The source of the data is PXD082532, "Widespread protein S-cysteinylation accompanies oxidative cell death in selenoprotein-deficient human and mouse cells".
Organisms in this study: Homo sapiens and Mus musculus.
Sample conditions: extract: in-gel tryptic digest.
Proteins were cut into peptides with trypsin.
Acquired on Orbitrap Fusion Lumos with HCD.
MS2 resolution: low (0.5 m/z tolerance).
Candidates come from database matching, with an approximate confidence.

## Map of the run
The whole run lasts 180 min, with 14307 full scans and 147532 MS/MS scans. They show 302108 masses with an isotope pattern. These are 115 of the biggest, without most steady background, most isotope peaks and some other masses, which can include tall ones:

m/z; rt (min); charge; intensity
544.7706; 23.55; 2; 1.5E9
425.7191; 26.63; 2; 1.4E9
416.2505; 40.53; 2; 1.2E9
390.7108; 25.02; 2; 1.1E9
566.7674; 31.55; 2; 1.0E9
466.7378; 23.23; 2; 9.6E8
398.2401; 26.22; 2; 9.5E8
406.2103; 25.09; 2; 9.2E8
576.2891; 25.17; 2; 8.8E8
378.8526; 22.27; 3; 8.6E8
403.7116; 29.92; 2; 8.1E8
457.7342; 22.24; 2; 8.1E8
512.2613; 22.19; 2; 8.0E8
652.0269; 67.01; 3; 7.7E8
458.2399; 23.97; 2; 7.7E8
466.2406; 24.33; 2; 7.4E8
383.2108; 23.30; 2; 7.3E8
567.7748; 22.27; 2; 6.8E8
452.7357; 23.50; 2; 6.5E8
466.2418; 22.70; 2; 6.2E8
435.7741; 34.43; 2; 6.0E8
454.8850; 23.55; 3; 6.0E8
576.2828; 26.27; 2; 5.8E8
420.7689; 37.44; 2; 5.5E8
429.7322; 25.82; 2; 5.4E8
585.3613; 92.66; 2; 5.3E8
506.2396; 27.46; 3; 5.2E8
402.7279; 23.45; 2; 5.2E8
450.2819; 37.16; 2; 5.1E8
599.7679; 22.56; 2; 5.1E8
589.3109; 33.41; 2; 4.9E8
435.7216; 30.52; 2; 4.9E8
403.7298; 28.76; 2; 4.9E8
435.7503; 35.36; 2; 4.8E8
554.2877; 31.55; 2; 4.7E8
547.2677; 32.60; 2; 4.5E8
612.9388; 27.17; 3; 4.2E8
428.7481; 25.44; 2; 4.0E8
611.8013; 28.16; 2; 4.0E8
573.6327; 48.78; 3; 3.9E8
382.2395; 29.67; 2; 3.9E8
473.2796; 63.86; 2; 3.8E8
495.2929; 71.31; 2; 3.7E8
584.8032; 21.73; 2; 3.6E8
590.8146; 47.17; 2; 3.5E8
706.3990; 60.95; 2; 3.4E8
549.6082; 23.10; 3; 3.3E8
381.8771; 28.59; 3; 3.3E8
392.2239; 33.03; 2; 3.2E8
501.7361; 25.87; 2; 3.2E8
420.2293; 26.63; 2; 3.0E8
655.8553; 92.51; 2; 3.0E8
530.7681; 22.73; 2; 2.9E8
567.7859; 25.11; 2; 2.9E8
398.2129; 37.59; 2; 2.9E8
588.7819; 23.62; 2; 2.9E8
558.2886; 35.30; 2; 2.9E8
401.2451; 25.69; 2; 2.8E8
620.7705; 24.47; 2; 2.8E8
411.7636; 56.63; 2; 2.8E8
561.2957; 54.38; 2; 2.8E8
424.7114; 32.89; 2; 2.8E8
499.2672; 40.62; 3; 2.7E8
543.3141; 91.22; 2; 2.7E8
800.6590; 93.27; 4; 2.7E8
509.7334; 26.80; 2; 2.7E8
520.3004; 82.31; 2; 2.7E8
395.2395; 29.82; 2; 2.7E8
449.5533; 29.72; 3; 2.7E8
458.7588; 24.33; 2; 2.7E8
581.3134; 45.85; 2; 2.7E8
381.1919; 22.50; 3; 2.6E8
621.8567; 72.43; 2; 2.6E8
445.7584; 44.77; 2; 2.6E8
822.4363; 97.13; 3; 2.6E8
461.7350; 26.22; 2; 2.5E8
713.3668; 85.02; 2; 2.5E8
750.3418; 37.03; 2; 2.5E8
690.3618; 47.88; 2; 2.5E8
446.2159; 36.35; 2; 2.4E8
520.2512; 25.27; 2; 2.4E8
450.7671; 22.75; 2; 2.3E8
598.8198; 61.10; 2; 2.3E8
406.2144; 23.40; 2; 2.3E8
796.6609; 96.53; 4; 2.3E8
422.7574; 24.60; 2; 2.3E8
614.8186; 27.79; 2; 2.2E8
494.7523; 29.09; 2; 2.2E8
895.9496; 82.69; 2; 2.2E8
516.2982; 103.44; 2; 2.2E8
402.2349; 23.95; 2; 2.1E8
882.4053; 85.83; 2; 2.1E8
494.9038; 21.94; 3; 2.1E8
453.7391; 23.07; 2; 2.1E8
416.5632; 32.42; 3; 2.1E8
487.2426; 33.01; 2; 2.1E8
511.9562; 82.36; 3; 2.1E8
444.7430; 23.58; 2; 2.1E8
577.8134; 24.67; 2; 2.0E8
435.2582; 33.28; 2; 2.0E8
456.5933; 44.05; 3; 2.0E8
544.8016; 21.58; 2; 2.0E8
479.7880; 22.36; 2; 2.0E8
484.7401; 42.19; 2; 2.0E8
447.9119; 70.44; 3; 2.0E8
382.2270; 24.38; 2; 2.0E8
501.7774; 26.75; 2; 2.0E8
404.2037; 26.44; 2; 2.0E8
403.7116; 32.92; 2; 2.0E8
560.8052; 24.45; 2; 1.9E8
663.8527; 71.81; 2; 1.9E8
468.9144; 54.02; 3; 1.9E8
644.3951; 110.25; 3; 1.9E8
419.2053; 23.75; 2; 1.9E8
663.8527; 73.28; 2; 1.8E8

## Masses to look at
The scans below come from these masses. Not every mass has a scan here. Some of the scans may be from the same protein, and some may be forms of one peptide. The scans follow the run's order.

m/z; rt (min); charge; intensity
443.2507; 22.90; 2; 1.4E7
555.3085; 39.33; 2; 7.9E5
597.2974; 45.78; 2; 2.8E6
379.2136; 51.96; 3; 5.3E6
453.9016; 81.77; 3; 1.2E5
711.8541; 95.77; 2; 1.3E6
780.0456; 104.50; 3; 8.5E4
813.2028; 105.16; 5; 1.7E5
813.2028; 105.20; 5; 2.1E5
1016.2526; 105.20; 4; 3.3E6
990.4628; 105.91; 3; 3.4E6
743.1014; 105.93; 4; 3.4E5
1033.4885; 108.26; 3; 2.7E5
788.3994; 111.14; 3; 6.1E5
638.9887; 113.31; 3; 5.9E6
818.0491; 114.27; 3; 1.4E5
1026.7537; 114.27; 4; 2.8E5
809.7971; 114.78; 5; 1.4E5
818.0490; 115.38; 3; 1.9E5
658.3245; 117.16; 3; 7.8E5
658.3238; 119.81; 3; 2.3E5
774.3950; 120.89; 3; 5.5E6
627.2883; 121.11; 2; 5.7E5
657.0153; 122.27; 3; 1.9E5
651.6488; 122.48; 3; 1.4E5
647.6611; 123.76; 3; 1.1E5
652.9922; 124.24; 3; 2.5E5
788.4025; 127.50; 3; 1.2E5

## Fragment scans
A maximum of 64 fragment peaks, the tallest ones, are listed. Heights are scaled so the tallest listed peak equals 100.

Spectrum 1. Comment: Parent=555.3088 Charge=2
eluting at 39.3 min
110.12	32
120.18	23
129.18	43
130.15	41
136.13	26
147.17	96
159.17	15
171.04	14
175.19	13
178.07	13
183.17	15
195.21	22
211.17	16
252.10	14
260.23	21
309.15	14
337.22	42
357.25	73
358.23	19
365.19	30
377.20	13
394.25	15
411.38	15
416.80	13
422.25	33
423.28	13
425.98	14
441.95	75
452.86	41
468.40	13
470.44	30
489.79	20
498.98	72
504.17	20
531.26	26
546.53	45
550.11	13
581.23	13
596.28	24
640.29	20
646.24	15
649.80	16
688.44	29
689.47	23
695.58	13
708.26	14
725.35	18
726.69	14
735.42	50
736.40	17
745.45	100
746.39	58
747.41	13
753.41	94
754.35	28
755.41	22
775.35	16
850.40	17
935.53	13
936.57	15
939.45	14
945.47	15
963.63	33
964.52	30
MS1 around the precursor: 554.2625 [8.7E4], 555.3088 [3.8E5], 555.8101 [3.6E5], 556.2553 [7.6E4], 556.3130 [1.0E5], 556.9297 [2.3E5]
Explained peaks: 147.17 y1 +K | 260.23 y2 +L | 357.25 y3 +P | 688.44 y6 +PSF | 745.45 y7 +G | 441.95 y8++ +H | 939.45 y9 +G | 470.44 y9++ | 498.98 y10++ +G | 171.04 b2 +LG | 365.19 b4 +GH | 422.25 b5 +G | 753.41 b8 +PSF | 850.40 b9 +P | 963.63 b10 +L | 129.18 y1-H2O | 735.42 b8-H2O | 945.47 b10-H2O | 337.22 a4 | 394.25 a5 | 935.53 a10 | 546.53 precursor-H2O++ | 110.12 H immonium | 120.18 F immonium | 358.23 y3 isotope | 423.28 b5 isotope | 736.40 b8-H2O isotope | 746.39 y7 isotope | 754.35 b8 isotope
Peptide: LGGHGPSFPLK
Assignment confidence: confident, 99%
Alternative assignments: nothing close

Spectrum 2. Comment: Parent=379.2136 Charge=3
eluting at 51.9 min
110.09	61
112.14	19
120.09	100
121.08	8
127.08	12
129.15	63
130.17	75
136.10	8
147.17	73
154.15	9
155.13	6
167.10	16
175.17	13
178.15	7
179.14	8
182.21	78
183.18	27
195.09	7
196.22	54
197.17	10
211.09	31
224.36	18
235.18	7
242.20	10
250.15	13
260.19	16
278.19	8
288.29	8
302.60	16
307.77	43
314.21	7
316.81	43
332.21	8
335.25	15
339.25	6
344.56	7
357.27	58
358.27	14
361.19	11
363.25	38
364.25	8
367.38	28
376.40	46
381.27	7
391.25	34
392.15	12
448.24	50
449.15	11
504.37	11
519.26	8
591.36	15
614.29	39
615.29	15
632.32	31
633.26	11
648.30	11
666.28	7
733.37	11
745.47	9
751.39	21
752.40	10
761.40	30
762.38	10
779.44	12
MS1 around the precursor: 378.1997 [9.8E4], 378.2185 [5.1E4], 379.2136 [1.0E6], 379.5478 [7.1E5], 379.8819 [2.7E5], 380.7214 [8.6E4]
Compared with scan 1, this peptide measures about 26.02 Da heavier. The peaks in common include that scan's y1, y2, y3 and y7. Shifted by that mass: scan 1's b4 to 391.25, b5 to 448.24, b8 to 779.44.
Explained peaks: 147.17 y1 +K | 260.19 y2 +L | 357.27 y3 +P | 504.37 y4 +F | 591.36 y5 +S | 745.47 y7 +GP | 391.25 b4 | 196.22 b4++ | 448.24 b5 +G | 632.32 b7 +PS | 316.81 b7++ | 779.44 b8 +F | 129.15 y1-H2O | 242.20 y2-H2O | 339.25 y3-H2O | 761.40 b8-H2O | 381.27 b8-H2O++ | 112.14 a1 | 179.14 b2-H2O or y3++ | 110.09 H immonium | 120.09 F immonium | 358.27 y3 isotope | 392.15 b4 isotope | 449.15 b5 isotope | 633.26 b7 isotope | 762.38 b8-H2O isotope
Peptide: [Delta:H(2)C(2)]-LGGHGPSFPLK
Assignment confidence: leaning, 80%
Alternative assignments: nothing close

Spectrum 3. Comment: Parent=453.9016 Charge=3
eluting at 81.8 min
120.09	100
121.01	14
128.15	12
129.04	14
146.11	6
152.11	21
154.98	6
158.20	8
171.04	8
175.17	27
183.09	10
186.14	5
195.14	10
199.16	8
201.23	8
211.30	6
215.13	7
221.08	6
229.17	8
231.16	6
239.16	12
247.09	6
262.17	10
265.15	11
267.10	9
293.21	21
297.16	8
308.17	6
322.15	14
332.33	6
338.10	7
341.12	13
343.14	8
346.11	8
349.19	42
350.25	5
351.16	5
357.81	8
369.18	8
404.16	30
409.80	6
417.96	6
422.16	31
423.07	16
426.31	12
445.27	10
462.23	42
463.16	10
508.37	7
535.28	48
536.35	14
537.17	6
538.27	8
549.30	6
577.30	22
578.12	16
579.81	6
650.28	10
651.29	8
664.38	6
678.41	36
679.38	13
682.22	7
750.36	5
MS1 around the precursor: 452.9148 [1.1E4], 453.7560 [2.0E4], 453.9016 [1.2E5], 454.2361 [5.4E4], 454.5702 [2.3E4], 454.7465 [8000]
Explained peaks: 175.17 y1 +R | 262.17 y2 +S | 349.19 y3 +S | 462.23 y4 +L | 577.30 y5 +D | 678.41 y6 +T | 293.21 b2 +[Acetyl]-HI | 422.16 b3 +E | 535.28 b4 +I | 445.27 y4-NH3 | 664.38 b5-H2O | 152.11 a1 | 265.15 a2 | 404.16 b3-H2O or y7-H2O++ | 120.09 F immonium | 350.25 y3 isotope | 463.16 y4 isotope | 536.35 b4 isotope | 679.38 y6 isotope
Peptide: [Acetyl]-HIEIFTDLSSR
Assignment confidence: leaning, 70%
Alternative assignments: nothing close

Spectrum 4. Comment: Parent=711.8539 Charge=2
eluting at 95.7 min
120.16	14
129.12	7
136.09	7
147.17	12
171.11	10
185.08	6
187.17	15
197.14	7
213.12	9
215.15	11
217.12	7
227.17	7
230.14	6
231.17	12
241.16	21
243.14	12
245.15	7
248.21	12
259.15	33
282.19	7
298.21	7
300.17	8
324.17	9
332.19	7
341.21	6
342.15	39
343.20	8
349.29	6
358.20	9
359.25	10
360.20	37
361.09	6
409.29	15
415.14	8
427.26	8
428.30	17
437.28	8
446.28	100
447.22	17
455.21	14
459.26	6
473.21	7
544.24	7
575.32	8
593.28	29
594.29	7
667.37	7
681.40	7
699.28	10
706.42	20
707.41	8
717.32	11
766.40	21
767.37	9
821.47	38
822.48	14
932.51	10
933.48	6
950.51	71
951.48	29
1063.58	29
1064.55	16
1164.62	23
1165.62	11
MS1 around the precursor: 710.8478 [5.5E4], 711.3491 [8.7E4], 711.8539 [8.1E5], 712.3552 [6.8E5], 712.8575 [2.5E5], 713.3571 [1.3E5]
Explained peaks: 147.17 y1 +K | 248.21 y2 +T | 349.29 y3 +T | 446.28 y4 +P | 593.28 y5 +F | 706.42 y6 +L | 821.47 y7 +D | 950.51 y8 +E | 1063.58 y9 +L | 1164.62 y10 +T | 259.15 b2 +[Acetyl]-TD | 360.20 b3 +T | 473.21 b4 +L | 717.32 b6 +ED | 129.12 y1-H2O | 230.14 y2-H2O | 428.30 y4-H2O | 575.32 y5-H2O | 932.51 y8-H2O | 241.16 b2-H2O | 342.15 b3-H2O | 455.21 b4-H2O | 699.28 b6-H2O | 231.17 a2 or y2-NH3 | 120.16 F immonium | 361.09 b3 isotope | 447.22 y4 isotope | 594.29 y5 isotope | 707.41 y6 isotope | 822.48 y7 isotope | 951.48 y8 isotope | 1064.55 y9 isotope | 1165.62 y10 isotope
Peptide: [Acetyl]-TDTLEDLFPTTK
Assignment confidence: fairly confident, 85%
Alternative assignments: nothing close

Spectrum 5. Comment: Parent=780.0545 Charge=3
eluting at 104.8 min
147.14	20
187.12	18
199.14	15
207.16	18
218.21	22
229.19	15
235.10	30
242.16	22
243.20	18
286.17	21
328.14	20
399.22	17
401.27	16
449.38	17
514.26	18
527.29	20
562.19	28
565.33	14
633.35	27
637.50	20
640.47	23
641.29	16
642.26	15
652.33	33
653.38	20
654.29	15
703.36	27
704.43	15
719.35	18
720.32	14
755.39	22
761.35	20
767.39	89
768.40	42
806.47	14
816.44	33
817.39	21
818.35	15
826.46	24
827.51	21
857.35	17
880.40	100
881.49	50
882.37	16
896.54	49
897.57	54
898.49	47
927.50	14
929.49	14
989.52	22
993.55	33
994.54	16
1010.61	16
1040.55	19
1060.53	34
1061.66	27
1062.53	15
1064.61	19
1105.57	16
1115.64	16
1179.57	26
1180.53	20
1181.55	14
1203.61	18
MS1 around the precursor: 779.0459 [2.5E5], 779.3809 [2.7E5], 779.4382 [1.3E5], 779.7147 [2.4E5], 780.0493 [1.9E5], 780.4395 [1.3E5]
Explained peaks: 147.14 y1 +K | 218.21 y2 +A | 565.33 y5 +M[Oxidation]SL | 652.33 y6 +S | 767.39 y7 +D | 880.40 y8 +I | 993.55 y9 +L | 1064.61 y10 +A | 1179.57 y11 +D | 235.10 b2 +YA | 562.19 b5 +PTE | 633.35 b6 +A | 761.35 b7 +Q | 989.52 b9 +LN[Deamidated] | 1060.53 b10 +A | 401.27 y4-NH3 | 207.16 a2 | 768.40 y7 isotope | 881.49 y8 isotope | 994.54 y9 isotope | 1061.66 b10 isotope | 1180.53 y11 isotope
Peptide: YAPTEAQLN[Deamidated]AVDALIDSM[Oxidation]SLAK
Assignment confidence: fairly confident, 95%
Alternative assignments: nothing close

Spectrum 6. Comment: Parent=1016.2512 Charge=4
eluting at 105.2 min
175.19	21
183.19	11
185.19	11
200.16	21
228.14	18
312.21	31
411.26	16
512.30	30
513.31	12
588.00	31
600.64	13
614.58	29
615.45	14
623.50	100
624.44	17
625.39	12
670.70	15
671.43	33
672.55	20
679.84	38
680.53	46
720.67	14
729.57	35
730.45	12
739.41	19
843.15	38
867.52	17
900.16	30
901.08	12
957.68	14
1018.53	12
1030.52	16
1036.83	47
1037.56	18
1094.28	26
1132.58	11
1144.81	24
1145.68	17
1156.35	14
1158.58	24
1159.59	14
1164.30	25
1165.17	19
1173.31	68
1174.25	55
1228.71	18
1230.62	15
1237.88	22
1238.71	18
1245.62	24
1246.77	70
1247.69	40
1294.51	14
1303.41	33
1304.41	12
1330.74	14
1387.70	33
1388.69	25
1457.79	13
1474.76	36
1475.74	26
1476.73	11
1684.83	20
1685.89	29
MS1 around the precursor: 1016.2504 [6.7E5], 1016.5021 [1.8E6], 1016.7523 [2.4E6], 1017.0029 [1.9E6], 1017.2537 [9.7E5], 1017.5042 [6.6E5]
Explained peaks: 175.19 y1 +R | 312.21 y2 +H | 411.26 y3 +V | 512.30 y4 +T | 625.39 y5 +I | 739.41 y6 +N | 867.52 y7 +Q | 1030.52 y8 +Y | 1158.58 y9 +Q | 1387.70 y12 +GGD | 1474.76 y13 +S | 1684.83 y15 +PL | 843.15 y15++ | 900.16 y16++ +N | 1036.83 y19++ +GTD | 1094.28 y20++ +D | 1144.81 y21++ +T | 1173.31 y22++ +G | 1246.77 y23++ +F | 1303.41 y24++ +L | 228.14 b2 +QV | 588.00 b10++ | 1245.62 b11 +A | 623.50 b11++ | 679.84 b12++ +L | 1457.79 b13 +V | 729.57 b13++ | 1132.58 b21++ | 1164.30 y22-H2O++ | 200.16 a2 | 957.68 y17++ or y27-H2O+++ | 1330.74 y11 or a12 | 513.31 y4 isotope | 1159.59 y9 isotope | 1388.69 y12 isotope | 1475.74 y13 isotope
Peptide: QVFAENKDEIALVLFGTDGTDNPLSGGDQYQNITVHR
Assignment confidence: confident, 99%
Alternative assignments: nothing close

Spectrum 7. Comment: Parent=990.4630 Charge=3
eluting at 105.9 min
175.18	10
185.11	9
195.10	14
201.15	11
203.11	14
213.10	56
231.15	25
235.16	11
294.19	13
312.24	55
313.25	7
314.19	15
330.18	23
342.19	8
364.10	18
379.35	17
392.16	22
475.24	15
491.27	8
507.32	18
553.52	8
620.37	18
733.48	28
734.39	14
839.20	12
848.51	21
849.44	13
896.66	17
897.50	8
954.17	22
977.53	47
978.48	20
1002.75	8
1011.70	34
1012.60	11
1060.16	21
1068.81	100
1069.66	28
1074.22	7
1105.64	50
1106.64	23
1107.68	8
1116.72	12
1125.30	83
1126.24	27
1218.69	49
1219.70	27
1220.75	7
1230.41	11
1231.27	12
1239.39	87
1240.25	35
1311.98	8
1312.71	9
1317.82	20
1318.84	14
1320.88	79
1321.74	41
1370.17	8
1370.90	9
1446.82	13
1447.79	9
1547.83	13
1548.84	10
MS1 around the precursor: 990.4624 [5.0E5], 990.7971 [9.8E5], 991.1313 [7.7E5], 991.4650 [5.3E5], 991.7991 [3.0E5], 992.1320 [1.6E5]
Explained peaks: 175.18 y1 +R | 379.35 y3 +GF | 507.32 y4 +Q | 620.37 y5 +I | 733.48 y6 +I | 848.51 y7 +D | 977.53 y8 +E | 1105.64 y9 +K | 553.52 y9++ | 1218.69 y10 +L | 1317.82 y11 +V | 1446.82 y12 +E | 1547.83 y13 +T | 839.20 y14++ +E | 896.66 y15++ +D | 954.17 y16++ +D | 1011.70 y17++ +D | 1068.81 y18++ +N | 1125.30 y19++ +L | 1239.39 y20++ +C[Nethylmaleimide] | 1320.88 y21++ +Y | 1370.17 y22++ +V | 231.15 b2 +ET | 330.18 b3 +V | 1002.75 y17-H2O++ | 213.10 b2-H2O | 312.24 b3-H2O | 475.24 b4-H2O | 203.11 a2 | 734.39 y6 isotope | 849.44 y7 isotope | 978.48 y8 isotope | 1106.64 y9 isotope | 1219.70 y10 isotope | 1318.84 y11 isotope | 1447.79 y12 isotope | 1548.84 y13 isotope
Peptide: ETVYC[Nethylmaleimide]LNDDDETEVLKEDIIQGFR
Assignment confidence: confident, 99%
Alternative assignments: nothing close

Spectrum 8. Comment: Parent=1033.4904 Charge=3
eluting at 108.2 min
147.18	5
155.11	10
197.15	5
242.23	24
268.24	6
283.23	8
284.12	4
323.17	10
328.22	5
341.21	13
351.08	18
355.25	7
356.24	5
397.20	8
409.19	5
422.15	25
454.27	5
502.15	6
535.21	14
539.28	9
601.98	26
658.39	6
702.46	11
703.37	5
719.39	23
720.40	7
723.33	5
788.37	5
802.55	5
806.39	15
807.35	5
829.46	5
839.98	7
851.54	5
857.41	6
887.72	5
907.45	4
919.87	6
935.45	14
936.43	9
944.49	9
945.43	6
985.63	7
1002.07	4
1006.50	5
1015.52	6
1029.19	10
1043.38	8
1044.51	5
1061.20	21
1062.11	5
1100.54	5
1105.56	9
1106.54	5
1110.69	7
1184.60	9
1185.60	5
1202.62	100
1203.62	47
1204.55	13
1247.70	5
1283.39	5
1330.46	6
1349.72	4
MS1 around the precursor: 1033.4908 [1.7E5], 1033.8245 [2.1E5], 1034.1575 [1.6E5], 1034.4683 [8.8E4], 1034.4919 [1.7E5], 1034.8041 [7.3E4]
Explained peaks: 147.18 y1 +K | 719.39 y6 | 806.39 y7 +S | 935.45 y8 +E | 1105.56 y10 +GI | 1202.62 y11 +P | 601.98 y11++ | 658.39 y12++ +I | 802.55 y15++ +SNS | 242.23 b3 +AAV | 341.21 b4 +V | 454.27 b5 +L | 829.46 b7 +C[Nethylmaleimide]M[Oxidation] | 944.49 b8 +D | 1043.38 b9 +V | 1100.54 b10 +G | 1247.70 b11 +F | 328.22 y3-H2O | 788.37 y7-H2O | 1184.60 y11-H2O | 323.17 b4-H2O | 839.98 b15-H2O++ | 1015.52 a9 | 720.40 y6 isotope | 807.35 y7 isotope | 936.43 y8 isotope | 945.43 b8 isotope | 1044.51 b9 isotope | 1106.54 y10 isotope | 1203.62 y11 isotope
Peptide: AAVVLC[Nethylmaleimide]M[Oxidation]DVGFTM[Oxidation]SNSIPGIESPFEQAK
Assignment confidence: confident, 99%
Alternative assignments: nothing close

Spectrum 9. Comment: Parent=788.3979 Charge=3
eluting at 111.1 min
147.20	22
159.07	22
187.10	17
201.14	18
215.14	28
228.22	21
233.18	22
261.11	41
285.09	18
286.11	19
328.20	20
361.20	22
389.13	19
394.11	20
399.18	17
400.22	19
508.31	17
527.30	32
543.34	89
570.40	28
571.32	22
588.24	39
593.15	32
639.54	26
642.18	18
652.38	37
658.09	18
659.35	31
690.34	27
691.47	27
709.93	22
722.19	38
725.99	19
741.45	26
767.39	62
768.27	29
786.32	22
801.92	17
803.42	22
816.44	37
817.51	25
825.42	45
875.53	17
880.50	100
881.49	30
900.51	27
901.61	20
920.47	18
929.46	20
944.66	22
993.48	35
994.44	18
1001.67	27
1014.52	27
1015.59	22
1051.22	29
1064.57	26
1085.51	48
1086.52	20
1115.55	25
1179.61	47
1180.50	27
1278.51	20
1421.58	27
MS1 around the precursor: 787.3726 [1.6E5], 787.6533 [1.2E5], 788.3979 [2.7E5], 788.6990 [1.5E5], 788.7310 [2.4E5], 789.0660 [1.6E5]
Against scan 5, the neutral mass is about 25.03 Da heavier. Shared peaks include that scan's y1, y6, y7, y8, y9, y10 and y11. Moved by the same mass: that scan's b9 to 1014.52, b10 to 1085.51.
Explained peaks: 147.20 y1 +K | 652.38 y6 | 767.39 y7 +D | 880.50 y8 +I | 993.48 y9 +L | 1064.57 y10 +A | 1179.61 y11 +D | 261.11 b2 +[Delta:H(2)C(2)]-YA | 588.24 b5 +PTE | 659.35 b6 +A | 900.51 b8 +QL | 1014.52 b9 +N | 1085.51 b10 +A | 543.34 b10++ | 593.15 b11++ +V | 201.14 y2-NH3 | 400.22 y4-H2O | 233.18 a2 | 768.27 y7 isotope | 881.49 y8 isotope | 901.61 b8 isotope | 994.44 y9 isotope | 1015.59 b9 isotope | 1086.52 b10 isotope | 1180.50 y11 isotope
Peptide: [Delta:H(2)C(2)]-YAPTEAQLNAVDALIDSM[Oxidation]SLAK
Assignment confidence: leaning, 75%
Alternative assignments: nothing close

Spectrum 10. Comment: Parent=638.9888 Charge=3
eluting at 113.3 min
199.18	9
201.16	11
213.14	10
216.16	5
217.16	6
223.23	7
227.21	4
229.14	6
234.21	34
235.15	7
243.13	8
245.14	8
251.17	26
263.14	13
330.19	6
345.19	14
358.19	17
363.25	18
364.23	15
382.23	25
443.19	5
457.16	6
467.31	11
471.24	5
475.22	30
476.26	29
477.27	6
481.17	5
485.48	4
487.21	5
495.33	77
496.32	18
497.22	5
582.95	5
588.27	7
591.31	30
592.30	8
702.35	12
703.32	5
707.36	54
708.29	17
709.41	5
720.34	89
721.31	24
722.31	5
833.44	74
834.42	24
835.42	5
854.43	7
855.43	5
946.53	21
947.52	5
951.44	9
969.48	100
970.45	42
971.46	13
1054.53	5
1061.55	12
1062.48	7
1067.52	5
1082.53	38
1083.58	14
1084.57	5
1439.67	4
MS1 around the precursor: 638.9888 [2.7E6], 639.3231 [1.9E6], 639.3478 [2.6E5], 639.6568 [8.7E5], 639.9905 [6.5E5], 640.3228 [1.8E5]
Explained peaks: 234.21 y2 +SK | 363.25 y3 +E | 591.31 y5 +DI | 720.34 y6 +E | 833.44 y7 +L | 946.53 y8 +L | 1061.55 y9 +D | 251.17 b2 +HL | 382.23 b3 +M | 495.33 b4 +L | 707.36 b6 +PD | 854.43 b7 +F | 969.48 b8 +D | 485.48 b8++ | 1082.53 b9 +L | 1439.67 b12 +LED | 216.16 y2-H2O | 217.16 y2-NH3 | 345.19 y3-H2O | 951.44 b8-H2O | 223.23 a2 | 467.31 a4 | 496.32 b4 isotope | 708.29 b6 isotope | 721.31 y6 isotope | 834.42 y7 isotope | 855.43 b7 isotope | 947.52 y8 isotope | 970.45 b8 isotope | 1062.48 y9 isotope | 1083.58 b9 isotope
Peptide: HLMLPDFDLLEDIESK
Assignment confidence: confident, 99%
Alternative assignments: nothing close

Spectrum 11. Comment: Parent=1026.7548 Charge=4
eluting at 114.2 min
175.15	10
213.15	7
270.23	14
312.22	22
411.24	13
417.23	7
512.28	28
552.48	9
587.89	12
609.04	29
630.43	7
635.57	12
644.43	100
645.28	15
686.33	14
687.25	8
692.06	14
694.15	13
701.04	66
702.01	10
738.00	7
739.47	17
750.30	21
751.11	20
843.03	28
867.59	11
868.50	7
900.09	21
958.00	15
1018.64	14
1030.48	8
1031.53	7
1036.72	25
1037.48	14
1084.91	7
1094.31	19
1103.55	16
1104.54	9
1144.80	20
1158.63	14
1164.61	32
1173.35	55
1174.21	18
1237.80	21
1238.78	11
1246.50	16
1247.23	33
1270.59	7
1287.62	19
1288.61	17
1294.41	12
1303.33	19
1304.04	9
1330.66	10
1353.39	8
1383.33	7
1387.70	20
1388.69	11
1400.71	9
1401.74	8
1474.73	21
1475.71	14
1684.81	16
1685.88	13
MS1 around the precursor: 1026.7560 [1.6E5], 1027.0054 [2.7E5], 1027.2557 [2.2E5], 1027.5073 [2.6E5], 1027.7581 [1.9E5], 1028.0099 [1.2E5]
Relative to scan 6, this peptide measures about 42.01 Da heavier. Recurring here: scan 6's y12, y13, y15, y15++, y20++, y22++, y23++ and y24++. Shifted by that mass, divided by the ion's charge: scan 6's b2 to 270.23, b10++ to 609.04, b11 to 1287.62, b11++ to 644.43, b12++ to 701.04.
Explained peaks: 175.15 y1 +R | 312.22 y2 +H | 411.24 y3 +V | 512.28 y4 +T | 739.47 y6 +NI | 867.59 y7 +Q | 1030.48 y8 +Y | 1158.63 y9 +Q | 1330.66 y11 +GD | 1387.70 y12 +G | 1474.73 y13 +S | 738.00 y13++ | 1684.81 y15 +PL | 843.03 y15++ | 1094.31 y20++ | 1173.35 y22++ +GT | 1246.50 y23++ +F | 1303.33 y24++ +L | 270.23 b2 +[Acetyl]-QV | 417.23 b3 +F | 1103.55 b9 | 552.48 b9++ | 609.04 b10++ +I | 1287.62 b11 +A | 644.43 b11++ | 1400.71 b12 +L | 701.04 b12++ | 1084.91 y20-H2O++ | 1237.80 y23-H2O++ | 1270.59 b11-NH3 | 900.09 y16++ or b16-H2O++ | 1036.72 y19++ or b19-H2O++ | 1144.80 y21++ or b21-H2O++ | 868.50 y7 isotope | 1104.54 b9 isotope | 1288.61 b11 isotope | 1388.69 y12 isotope | 1401.74 b12 isotope | 1475.71 y13 isotope | 1685.88 y15 isotope
Peptide: [Acetyl]-QVFAENKDEIALVLFGTDGTDNPLSGGDQYQNITVHR
Assignment confidence: fairly confident, 85%
Alternative assignments: nothing close

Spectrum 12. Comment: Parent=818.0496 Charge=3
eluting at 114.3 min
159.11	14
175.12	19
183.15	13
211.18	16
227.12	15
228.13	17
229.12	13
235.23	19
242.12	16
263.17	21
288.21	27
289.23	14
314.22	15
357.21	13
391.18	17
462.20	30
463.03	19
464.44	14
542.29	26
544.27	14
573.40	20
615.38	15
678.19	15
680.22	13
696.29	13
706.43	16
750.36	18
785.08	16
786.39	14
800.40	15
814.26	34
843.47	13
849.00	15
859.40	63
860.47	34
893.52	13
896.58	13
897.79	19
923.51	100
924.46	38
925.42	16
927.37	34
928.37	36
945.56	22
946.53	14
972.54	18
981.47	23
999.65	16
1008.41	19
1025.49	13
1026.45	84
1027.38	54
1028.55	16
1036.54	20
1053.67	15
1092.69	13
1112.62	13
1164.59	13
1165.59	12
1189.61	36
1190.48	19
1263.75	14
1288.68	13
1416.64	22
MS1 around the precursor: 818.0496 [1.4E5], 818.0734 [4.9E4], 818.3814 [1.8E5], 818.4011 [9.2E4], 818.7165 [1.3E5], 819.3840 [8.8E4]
Explained peaks: 175.12 y1 +R | 288.21 y2 +L | 923.51 y7 | 462.20 y7++ | 1036.54 y8 +L | 1164.59 y9 +Q | 1263.75 y10 +V | 814.26 b5 | 927.37 b6 +L | 464.44 b6++ | 1026.45 b7 +V | 1189.61 b8 +Y | 1288.68 b9 +V | 1416.64 b10 +Q | 1025.49 b15++ | 1008.41 b7-H2O | 924.46 y7 isotope | 1027.38 b7 isotope | 1190.48 b8 isotope
Peptide: [Acetyl]-HNYEC[Nethylmaleimide]LVYVQLPFM[Oxidation]EDLR
Assignment confidence: tentative, 55%
Alternative assignments: nothing close

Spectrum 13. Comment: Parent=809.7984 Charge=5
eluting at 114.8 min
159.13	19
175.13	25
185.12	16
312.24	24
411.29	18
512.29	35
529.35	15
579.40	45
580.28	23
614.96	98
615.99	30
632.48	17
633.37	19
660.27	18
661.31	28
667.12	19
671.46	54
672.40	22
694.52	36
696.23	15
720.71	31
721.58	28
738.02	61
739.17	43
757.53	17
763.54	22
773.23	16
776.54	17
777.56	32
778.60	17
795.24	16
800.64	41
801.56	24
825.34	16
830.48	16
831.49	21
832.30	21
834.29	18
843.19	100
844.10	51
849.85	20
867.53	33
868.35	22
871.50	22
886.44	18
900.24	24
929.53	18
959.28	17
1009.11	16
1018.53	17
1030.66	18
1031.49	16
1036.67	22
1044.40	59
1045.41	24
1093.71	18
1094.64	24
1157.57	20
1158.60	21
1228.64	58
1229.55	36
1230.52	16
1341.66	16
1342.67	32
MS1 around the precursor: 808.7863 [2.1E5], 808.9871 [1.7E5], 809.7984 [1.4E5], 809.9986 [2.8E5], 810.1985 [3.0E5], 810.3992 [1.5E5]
Against scan 6, this peptide measures about 17.02 Da lighter. Shared peaks include that scan's y3, y4, y7, y8, y9, y15++, y16++ and y19++. Moved by the same mass, divided by the ion's charge: that scan's b10++ to 579.40, b11 to 1228.64, b11++ to 614.96, b12++ to 671.46.
Explained peaks: 175.13 y1 +R | 312.24 y2 +H | 411.29 y3 +V | 512.29 y4 +T | 867.53 y7 +QNI | 1030.66 y8 +Y | 1158.60 y9 +Q | 694.52 y12++ +GGD | 738.02 y13++ +S | 843.19 y15++ +PL | 900.24 y16++ +N | 1036.67 y19++ +GTD | 763.54 y21+++ +TD | 831.49 y23+++ +FG | 1157.57 b10 | 579.40 b10++ | 1228.64 b11 +A | 614.96 b11++ | 1341.66 b12 +L | 671.46 b12++ | 777.56 b14++ +VL | 1044.40 b9 or y29+++ | 868.35 y7 isotope | 1229.55 b11 isotope
Peptide: [Gln->pyro-Glu]-QVFAENKDEIALVLFGTDGTDNPLSGGDQYQNITVHR
Assignment confidence: confident, 99%
Alternative assignments: nothing close

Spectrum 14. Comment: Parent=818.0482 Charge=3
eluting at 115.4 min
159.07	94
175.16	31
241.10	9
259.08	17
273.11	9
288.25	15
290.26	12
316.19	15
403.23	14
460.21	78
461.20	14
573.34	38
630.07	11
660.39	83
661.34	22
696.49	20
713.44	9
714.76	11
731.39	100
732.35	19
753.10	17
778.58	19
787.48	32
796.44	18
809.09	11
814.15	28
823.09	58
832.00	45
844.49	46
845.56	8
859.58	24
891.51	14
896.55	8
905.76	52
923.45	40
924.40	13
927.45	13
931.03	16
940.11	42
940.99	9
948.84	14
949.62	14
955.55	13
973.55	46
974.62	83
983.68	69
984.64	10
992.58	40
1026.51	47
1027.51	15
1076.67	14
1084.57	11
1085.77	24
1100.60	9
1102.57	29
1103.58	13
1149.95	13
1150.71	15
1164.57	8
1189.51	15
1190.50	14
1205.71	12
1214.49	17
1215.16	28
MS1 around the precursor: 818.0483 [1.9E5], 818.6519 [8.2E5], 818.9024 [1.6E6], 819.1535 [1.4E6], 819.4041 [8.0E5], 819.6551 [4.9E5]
Explained peaks: no ion series assigned
Peptide: unidentified

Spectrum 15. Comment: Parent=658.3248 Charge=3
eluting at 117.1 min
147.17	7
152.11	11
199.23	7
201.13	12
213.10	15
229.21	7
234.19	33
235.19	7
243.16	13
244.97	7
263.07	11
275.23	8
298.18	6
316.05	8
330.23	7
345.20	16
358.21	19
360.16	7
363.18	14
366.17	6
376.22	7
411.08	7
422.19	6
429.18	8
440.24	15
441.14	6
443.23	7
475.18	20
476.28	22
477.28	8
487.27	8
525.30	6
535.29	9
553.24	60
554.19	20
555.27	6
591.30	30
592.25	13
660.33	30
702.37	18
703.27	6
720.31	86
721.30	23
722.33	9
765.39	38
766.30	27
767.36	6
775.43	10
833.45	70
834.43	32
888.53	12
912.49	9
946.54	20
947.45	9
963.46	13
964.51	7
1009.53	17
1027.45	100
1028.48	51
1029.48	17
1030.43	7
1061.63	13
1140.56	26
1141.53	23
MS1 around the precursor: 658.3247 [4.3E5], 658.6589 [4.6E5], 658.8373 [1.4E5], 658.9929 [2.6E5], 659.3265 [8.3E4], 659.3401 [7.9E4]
Relative to scan 10, the neutral mass is about 58.01 Da heavier. Recurring here: that scan's y2, y3, y5, y6, y7, y8 and y9. Shifted by that mass: scan 10's b3 to 440.24, b4 to 553.24, b6 to 765.39, b7 to 912.49, b8 to 1027.45.
Explained peaks: 147.17 y1 +K | 234.19 y2 +S | 363.18 y3 +E | 476.28 y4 +I | 591.30 y5 +D | 720.31 y6 +E | 833.45 y7 +L | 946.54 y8 +L | 1061.63 y9 +D | 440.24 b3 +[Acetyl]-HLM[Oxidation] | 553.24 b4 +L | 765.39 b6 +PD | 912.49 b7 +F | 1027.45 b8 +D | 1140.56 b9 +L | 345.20 y3-H2O | 888.53 y15-H2O++ | 275.23 b2-H2O | 422.19 b3-H2O | 535.29 b4-H2O | 152.11 a1 | 525.30 a4 | 477.28 y4 isotope | 554.19 b4 isotope | 592.25 y5 isotope | 721.30 y6 isotope | 834.43 y7 isotope | 947.45 y8 isotope | 1028.48 b8 isotope | 1141.53 b9 isotope
Peptide: [Acetyl]-HLM[Oxidation]LPDFDLLEDIESK
Assignment confidence: fairly confident, 85%
Alternative assignments: nothing close

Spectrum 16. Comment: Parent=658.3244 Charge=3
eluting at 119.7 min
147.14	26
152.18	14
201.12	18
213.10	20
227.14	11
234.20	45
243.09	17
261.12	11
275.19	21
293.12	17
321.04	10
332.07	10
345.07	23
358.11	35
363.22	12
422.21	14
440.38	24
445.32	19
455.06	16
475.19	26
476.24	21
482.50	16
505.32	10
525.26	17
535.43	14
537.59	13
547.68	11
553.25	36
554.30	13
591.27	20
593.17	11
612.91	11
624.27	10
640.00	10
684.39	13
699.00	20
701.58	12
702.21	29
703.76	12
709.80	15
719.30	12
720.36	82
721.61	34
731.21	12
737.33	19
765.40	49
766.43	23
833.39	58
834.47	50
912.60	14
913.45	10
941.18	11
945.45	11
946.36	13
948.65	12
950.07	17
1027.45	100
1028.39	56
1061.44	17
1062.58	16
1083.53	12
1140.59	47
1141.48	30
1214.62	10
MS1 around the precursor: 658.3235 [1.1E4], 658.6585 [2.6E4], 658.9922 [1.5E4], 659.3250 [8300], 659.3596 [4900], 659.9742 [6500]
The same precursor as scan 15, but 3 min later. Recurring here: that scan's b9, y1, y2, y3, y5, y6, y7 and y9.
Explained peaks: 147.14 y1 +K | 234.20 y2 +S | 363.22 y3 +E | 591.27 y5 +DI | 720.36 y6 +E | 833.39 y7 +L | 1061.44 y9 +DL | 293.12 b2 +[Acetyl]-HL | 553.25 b4 +M[Oxidation]L | 765.40 b6 +PD | 912.60 b7 +F | 1027.45 b8 +D | 1140.59 b9 +L | 275.19 b2-H2O | 422.21 b3-H2O | 505.32 b8-H2O++ | 152.18 a1 | 525.26 a4 | 554.30 b4 isotope | 766.43 b6 isotope | 913.45 b7 isotope | 1028.39 b8 isotope | 1141.48 b9 isotope
Peptide: [Acetyl]-HLM[Oxidation]LPDFDLLEDIESK
Assignment confidence: fairly confident, 85%
Alternative assignments: nothing close

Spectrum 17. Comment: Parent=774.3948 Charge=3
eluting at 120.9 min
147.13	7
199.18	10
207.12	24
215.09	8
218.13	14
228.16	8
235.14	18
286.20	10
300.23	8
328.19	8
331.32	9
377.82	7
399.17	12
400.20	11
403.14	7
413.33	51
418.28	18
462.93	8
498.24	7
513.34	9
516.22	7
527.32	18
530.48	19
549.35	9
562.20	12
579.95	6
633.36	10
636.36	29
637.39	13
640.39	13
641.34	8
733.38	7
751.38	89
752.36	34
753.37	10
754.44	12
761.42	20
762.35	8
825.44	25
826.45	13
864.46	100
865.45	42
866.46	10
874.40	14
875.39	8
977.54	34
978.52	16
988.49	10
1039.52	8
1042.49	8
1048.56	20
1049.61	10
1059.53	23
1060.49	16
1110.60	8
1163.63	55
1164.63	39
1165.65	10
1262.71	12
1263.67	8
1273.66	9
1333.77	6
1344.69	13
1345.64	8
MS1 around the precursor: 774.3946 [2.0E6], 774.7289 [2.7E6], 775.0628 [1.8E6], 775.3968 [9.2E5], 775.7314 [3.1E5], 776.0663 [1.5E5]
Compared with scan 5, the neutral mass is about 16.98 Da lighter. Shared peaks include scan 5's b2, b5, b6, b7, y1 and y2.
Explained peaks: 147.13 y1 +K | 218.13 y2 +A | 331.32 y3 +L | 418.28 y4 +S | 549.35 y5 +M | 636.36 y6 +S | 751.38 y7 +D | 864.46 y8 +I | 977.54 y9 +L | 1048.56 y10 +A | 1163.63 y11 +D | 1262.71 y12 +V | 1333.77 y13 +A | 235.14 b2 +YA | 562.20 b5 +PTE | 633.36 b6 +A | 761.42 b7 +Q | 874.40 b8 +L | 988.49 b9 +N | 1059.53 b10 +A | 530.48 b10++ | 579.95 b11++ +V | 1273.66 b12 +D | 1344.69 b13 +A | 1042.49 b10-NH3 | 207.12 a2 | 752.36 y7 isotope | 762.35 b7 isotope | 865.45 y8 isotope | 875.39 b8 isotope | 978.52 y9 isotope | 1049.61 y10 isotope | 1060.49 b10 isotope | 1164.63 y11 isotope | 1263.67 y12 isotope | 1345.64 b13 isotope
Peptide: YAPTEAQLNAVDALIDSMSLAK
Assignment confidence: confident, 99%
Alternative assignments: nothing close

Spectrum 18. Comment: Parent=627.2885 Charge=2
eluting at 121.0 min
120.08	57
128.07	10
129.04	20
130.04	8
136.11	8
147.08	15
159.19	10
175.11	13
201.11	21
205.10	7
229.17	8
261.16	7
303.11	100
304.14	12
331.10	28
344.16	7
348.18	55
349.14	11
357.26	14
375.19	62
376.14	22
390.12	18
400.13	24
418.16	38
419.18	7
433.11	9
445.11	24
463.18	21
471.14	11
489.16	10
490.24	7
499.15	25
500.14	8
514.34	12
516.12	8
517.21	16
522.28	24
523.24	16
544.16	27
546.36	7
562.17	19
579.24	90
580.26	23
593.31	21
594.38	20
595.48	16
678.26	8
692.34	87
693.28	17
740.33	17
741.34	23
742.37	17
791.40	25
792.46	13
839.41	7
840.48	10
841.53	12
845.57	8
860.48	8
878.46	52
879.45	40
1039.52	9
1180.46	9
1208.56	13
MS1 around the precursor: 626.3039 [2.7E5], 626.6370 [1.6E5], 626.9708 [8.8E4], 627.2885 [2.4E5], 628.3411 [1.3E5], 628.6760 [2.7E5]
Explained peaks: 147.08 y1 +K | 375.19 y2 +C[Nethylmaleimide] | 522.28 y3 +F | 579.24 y4 +G | 692.34 y5 +L | 791.40 y6 +V | 878.46 y7 +S | 376.14 b2 +C[Nethylmaleimide]F | 463.18 b3 +S | 562.17 b4 +V | 129.04 y1-H2O | 357.26 y2-H2O | 860.48 y7-H2O | 445.11 b3-H2O | 544.16 b4-H2O | 201.11 a1 | 348.18 a2 | 120.08 F immonium | 580.26 y4 isotope | 693.28 y5 isotope | 792.46 y6 isotope
Peptide: C[Nethylmaleimide]FSVLGFC[Nethylmaleimide]K
Assignment confidence: confident, 99%
Alternative assignments: nothing close

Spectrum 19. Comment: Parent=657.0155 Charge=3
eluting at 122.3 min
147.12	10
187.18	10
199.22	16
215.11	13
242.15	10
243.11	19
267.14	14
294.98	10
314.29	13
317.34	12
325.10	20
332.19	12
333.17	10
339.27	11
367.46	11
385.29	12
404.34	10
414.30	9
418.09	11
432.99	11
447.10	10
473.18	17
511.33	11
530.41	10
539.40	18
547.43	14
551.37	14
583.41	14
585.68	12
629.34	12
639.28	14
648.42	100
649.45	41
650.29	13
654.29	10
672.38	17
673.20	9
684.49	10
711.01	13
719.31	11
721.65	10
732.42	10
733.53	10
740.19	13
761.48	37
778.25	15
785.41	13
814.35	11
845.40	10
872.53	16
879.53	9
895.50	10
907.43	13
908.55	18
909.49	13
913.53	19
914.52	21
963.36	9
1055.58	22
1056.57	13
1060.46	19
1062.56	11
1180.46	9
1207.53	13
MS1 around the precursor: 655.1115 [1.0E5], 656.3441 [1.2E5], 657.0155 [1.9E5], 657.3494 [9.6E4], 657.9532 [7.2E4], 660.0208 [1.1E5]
Explained peaks: 147.12 y1 +K | 317.34 y3 +LG | 404.34 y4 +S | 551.37 y5 +F | 648.42 y6 +P | 761.48 y7 +L | 908.55 y8 +F | 1055.58 y9 +F | 672.38 b5 | 785.41 b6 +L | 913.53 b7 +Q | 1060.46 b8 +F | 1207.53 b9 +F | 187.18 y2-NH3 | 654.29 b5-H2O | 895.50 b7-H2O | 649.45 y6 isotope | 673.20 b5 isotope | 909.49 y8 isotope | 1056.57 y9 isotope
Peptide: KC[Nethylmaleimide]DISLQFFLPFSLGK with an M+1 precursor
Assignment confidence: confident, 99%
Alternative assignments: nothing close

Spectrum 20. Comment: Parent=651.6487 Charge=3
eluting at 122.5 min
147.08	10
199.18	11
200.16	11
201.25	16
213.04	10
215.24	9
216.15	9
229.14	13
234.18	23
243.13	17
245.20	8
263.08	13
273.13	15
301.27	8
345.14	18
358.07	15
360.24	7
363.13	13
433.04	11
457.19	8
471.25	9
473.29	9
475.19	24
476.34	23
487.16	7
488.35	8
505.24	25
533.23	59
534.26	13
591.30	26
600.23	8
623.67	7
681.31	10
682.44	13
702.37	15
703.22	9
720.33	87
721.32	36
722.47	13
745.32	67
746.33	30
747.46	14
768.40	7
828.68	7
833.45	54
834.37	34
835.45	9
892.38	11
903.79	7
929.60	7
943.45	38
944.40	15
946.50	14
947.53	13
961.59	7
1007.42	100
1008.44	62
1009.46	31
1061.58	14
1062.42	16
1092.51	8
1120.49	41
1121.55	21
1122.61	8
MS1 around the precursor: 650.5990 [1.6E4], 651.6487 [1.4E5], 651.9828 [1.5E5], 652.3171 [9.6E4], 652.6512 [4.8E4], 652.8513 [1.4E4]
Against scan 16, this peptide measures about 20.03 Da lighter. Shared peaks include that scan's y1, y2, y3, y5, y6, y7 and y9. Moved by the same mass: scan 16's b6 to 745.32, b7 to 892.38, b8 to 1007.42, b9 to 1120.49.
Explained peaks: 147.08 y1 +K | 234.18 y2 +S | 363.13 y3 +E | 591.30 y5 +DI | 720.33 y6 +E | 833.45 y7 +L | 946.50 y8 +L | 1061.58 y9 +D | 745.32 b6 | 892.38 b7 +F | 1007.42 b8 +D | 1120.49 b9 +L | 903.79 b15++ | 216.15 y2-H2O | 345.14 y3-H2O | 702.37 y6-H2O | 1092.51 a9 | 703.22 y6-H2O isotope | 721.32 y6 isotope | 746.33 b6 isotope | 834.37 y7 isotope | 1008.44 b8 isotope | 1121.55 b9 isotope
Peptide: HLM[Oxidation]LPDFDLLEDIESK with a sodium ion in place of a proton (+21.982 Da) (unlocalised)
Assignment confidence: fairly confident, 90%
Alternative assignments: nothing close

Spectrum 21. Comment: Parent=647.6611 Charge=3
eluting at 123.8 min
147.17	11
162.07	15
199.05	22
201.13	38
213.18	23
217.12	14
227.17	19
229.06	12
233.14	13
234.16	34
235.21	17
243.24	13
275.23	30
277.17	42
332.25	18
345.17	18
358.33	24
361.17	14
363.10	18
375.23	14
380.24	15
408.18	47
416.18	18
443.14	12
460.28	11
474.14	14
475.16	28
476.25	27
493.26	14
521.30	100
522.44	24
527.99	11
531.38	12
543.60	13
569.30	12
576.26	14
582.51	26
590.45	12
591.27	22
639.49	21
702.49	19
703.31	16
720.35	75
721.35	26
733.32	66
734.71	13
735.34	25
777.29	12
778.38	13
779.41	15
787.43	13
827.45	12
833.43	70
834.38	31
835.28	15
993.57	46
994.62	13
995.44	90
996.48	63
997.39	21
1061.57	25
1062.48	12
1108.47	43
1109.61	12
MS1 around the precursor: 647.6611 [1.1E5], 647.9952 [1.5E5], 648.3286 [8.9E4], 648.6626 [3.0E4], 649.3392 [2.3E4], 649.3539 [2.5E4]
Against scan 10, this peptide measures about 26.02 Da heavier. Shared peaks include scan 10's y2, y3, y5, y6, y7 and y9. Shifted by that mass: scan 10's b2 to 277.17, b3 to 408.18, b4 to 521.30, b8 to 995.44, b9 to 1108.47.
Explained peaks: 147.17 y1 +K | 234.16 y2 +S | 363.10 y3 +E | 476.25 y4 +I | 591.27 y5 +D | 720.35 y6 +E | 833.43 y7 +L | 1061.57 y9 +DL | 531.38 y9++ | 277.17 b2 +[Delta:H(2)C(2)]-HL | 408.18 b3 +M | 521.30 b4 +L | 995.44 b8 | 1108.47 b9 +L | 217.12 y2-NH3 | 345.17 y3-H2O | 380.24 a3 | 493.26 a4 | 733.32 b6 or b12++ | 522.44 b4 isotope | 721.35 y6 isotope | 834.38 y7 isotope | 996.48 b8 isotope | 1062.48 y9 isotope | 1109.61 b9 isotope
Peptide: [Delta:H(2)C(2)]-HLMLPDFDLLEDIESK
Assignment confidence: fairly confident, 85%
Alternative assignments: nothing close

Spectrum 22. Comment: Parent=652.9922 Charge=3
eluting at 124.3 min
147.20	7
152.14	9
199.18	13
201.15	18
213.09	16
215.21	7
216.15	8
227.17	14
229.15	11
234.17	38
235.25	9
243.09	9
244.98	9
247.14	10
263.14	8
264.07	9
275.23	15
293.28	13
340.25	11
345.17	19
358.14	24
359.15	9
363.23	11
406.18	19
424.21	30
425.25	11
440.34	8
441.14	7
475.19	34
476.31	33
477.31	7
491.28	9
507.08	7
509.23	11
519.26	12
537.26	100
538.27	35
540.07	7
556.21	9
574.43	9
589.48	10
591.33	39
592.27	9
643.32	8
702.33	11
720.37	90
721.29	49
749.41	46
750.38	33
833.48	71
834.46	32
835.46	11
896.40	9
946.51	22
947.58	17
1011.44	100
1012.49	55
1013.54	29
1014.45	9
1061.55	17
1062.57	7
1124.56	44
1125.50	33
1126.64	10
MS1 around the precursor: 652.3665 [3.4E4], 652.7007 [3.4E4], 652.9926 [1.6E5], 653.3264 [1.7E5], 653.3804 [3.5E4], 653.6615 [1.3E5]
Relative to scan 16, the neutral mass is about 16.00 Da lighter. Shared peaks include that scan's b2, y2, y3, y5, y6, y7 and y9. Moved by the same mass: that scan's b4 to 537.26, b6 to 749.41, b7 to 896.40, b8 to 1011.44, b9 to 1124.56.
Explained peaks: 234.17 y2 +SK | 363.23 y3 +E | 476.31 y4 +I | 591.33 y5 +D | 720.37 y6 +E | 833.48 y7 +L | 946.51 y8 +L | 1061.55 y9 +D | 293.28 b2 +[Acetyl]-HL | 424.21 b3 +M | 213.09 b3++ | 537.26 b4 +L | 749.41 b6 +PD | 896.40 b7 +F | 1011.44 b8 +D | 1124.56 b9 +L | 216.15 y2-H2O | 345.17 y3-H2O | 275.23 b2-H2O | 406.18 b3-H2O | 519.26 b4-H2O | 152.14 a1 | 425.25 b3 isotope | 477.31 y4 isotope | 538.27 b4 isotope | 592.27 y5 isotope | 721.29 y6 isotope | 834.46 y7 isotope | 1012.49 b8 isotope | 1062.57 y9 isotope | 1125.50 b9 isotope
Peptide: [Acetyl]-HLMLPDFDLLEDIESK
Assignment confidence: fairly confident, 85%
Alternative assignments: nothing close

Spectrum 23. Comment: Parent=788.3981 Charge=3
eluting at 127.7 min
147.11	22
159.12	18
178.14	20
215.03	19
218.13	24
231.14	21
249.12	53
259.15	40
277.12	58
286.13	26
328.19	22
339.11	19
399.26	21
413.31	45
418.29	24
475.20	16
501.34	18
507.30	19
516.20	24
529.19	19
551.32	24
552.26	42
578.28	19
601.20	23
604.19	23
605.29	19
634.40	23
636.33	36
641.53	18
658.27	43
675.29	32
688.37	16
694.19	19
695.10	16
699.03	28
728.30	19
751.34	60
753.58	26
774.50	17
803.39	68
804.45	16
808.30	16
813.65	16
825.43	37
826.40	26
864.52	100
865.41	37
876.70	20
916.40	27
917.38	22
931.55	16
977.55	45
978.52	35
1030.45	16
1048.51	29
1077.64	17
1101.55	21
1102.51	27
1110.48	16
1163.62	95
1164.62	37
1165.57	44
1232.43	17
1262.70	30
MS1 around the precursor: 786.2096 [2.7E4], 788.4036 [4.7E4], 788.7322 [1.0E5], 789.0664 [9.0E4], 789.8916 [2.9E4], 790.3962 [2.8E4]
Compared with scan 17, the neutral mass is about 42.01 Da heavier. Shared peaks include scan 17's y2, y4, y6, y7, y9, y10, y11 and y12. Moved by the same mass: scan 17's b2 to 277.12, b5 to 604.19, b6 to 675.29, b7 to 803.39, b8 to 916.40.
Explained peaks: 147.11 y1 +K | 218.13 y2 +A | 418.29 y4 +SL | 636.33 y6 +SM | 751.34 y7 +D | 977.55 y9 +LI | 1048.51 y10 +A | 1163.62 y11 +D | 1262.70 y12 +V | 277.12 b2 +[Acetyl]-YA | 475.20 b4 +PT | 604.19 b5 +E | 675.29 b6 +A | 803.39 b7 +Q | 916.40 b8 +L | 1030.45 b9 +N | 1101.55 b10 +A | 658.27 b12++ +VD | 259.15 b2-H2O | 178.14 a1 | 249.12 a2 | 864.52 y8 or b16++ | 804.45 b7 isotope | 978.52 y9 isotope | 1164.62 y11 isotope
Peptide: [Acetyl]-YAPTEAQLNAVDALIDSMSLAK
Assignment confidence: leaning, 65%
Alternative assignments: nothing close

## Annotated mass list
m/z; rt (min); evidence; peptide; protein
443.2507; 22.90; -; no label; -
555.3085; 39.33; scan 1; LGGHGPSFPLK; XRCC5
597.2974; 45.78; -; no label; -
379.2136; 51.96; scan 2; [Delta:H(2)C(2)]-LGGHGPSFPLK (uncertain); XRCC5, if the peptide is right
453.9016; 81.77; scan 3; [Acetyl]-HIEIFTDLSSR (uncertain); XRCC5, if the peptide is right
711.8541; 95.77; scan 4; [Acetyl]-TDTLEDLFPTTK; XRCC5
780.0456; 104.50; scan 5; YAPTEAQLN[Deamidated]AVDALIDSM[Oxidation]SLAK; XRCC5
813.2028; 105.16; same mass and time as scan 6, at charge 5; QVFAENKDEIALVLFGTDGTDNPLSGGDQYQNITVHR; XRCC5
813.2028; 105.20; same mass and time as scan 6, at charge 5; QVFAENKDEIALVLFGTDGTDNPLSGGDQYQNITVHR; XRCC5
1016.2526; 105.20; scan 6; QVFAENKDEIALVLFGTDGTDNPLSGGDQYQNITVHR; XRCC5
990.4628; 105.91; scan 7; ETVYC[Nethylmaleimide]LNDDDETEVLKEDIIQGFR; XRCC5
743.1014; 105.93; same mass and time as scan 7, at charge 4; ETVYC[Nethylmaleimide]LNDDDETEVLKEDIIQGFR; XRCC5
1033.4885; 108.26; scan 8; AAVVLC[Nethylmaleimide]M[Oxidation]DVGFTM[Oxidation]SNSIPGIESPFEQAK; XRCC5
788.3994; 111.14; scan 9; [Delta:H(2)C(2)]-YAPTEAQLNAVDALIDSM[Oxidation]SLAK (uncertain); XRCC5, if the peptide is right
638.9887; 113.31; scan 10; HLMLPDFDLLEDIESK; XRCC5
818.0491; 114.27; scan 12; [Acetyl]-HNYEC[Nethylmaleimide]LVYVQLPFM[Oxidation]EDLR (uncertain); XRCC5, if the peptide is right
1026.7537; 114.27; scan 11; [Acetyl]-QVFAENKDEIALVLFGTDGTDNPLSGGDQYQNITVHR; XRCC5
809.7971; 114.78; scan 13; [Gln->pyro-Glu]-QVFAENKDEIALVLFGTDGTDNPLSGGDQYQNITVHR; XRCC5
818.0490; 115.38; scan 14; no label; -
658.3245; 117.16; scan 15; [Acetyl]-HLM[Oxidation]LPDFDLLEDIESK; XRCC5
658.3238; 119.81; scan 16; [Acetyl]-HLM[Oxidation]LPDFDLLEDIESK; XRCC5
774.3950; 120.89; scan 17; YAPTEAQLNAVDALIDSMSLAK; XRCC5
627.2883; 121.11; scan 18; C[Nethylmaleimide]FSVLGFC[Nethylmaleimide]K; XRCC5
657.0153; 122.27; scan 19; KC[Nethylmaleimide]DISLQFFLPFSLGK with an M+1 precursor; XRCC5
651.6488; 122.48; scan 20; HLM[Oxidation]LPDFDLLEDIESK with a sodium ion in place of a proton (+21.982 Da); the site is not settled; XRCC5
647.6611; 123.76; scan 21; [Delta:H(2)C(2)]-HLMLPDFDLLEDIESK; XRCC5
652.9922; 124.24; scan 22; [Acetyl]-HLMLPDFDLLEDIESK; XRCC5
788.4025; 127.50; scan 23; [Acetyl]-YAPTEAQLNAVDALIDSMSLAK (uncertain); XRCC5, if the peptide is right

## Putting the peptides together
- Scans 1, 4, 5, 6, 7, 8, 10, 11, 13, 15, 16, 17, 18, 19, 20, 21 and 22: 9 peptides of X-ray repair cross-complementing protein 5 (XRCC5, P13010, Homo sapiens). These scans cover residues 8-35, 45-97, 156-171, 185-195, 292-315, 339-347, 444-465 and 470-481 of its 732 residues. Scans 2, 3, 9, 12 and 23 may belong here too.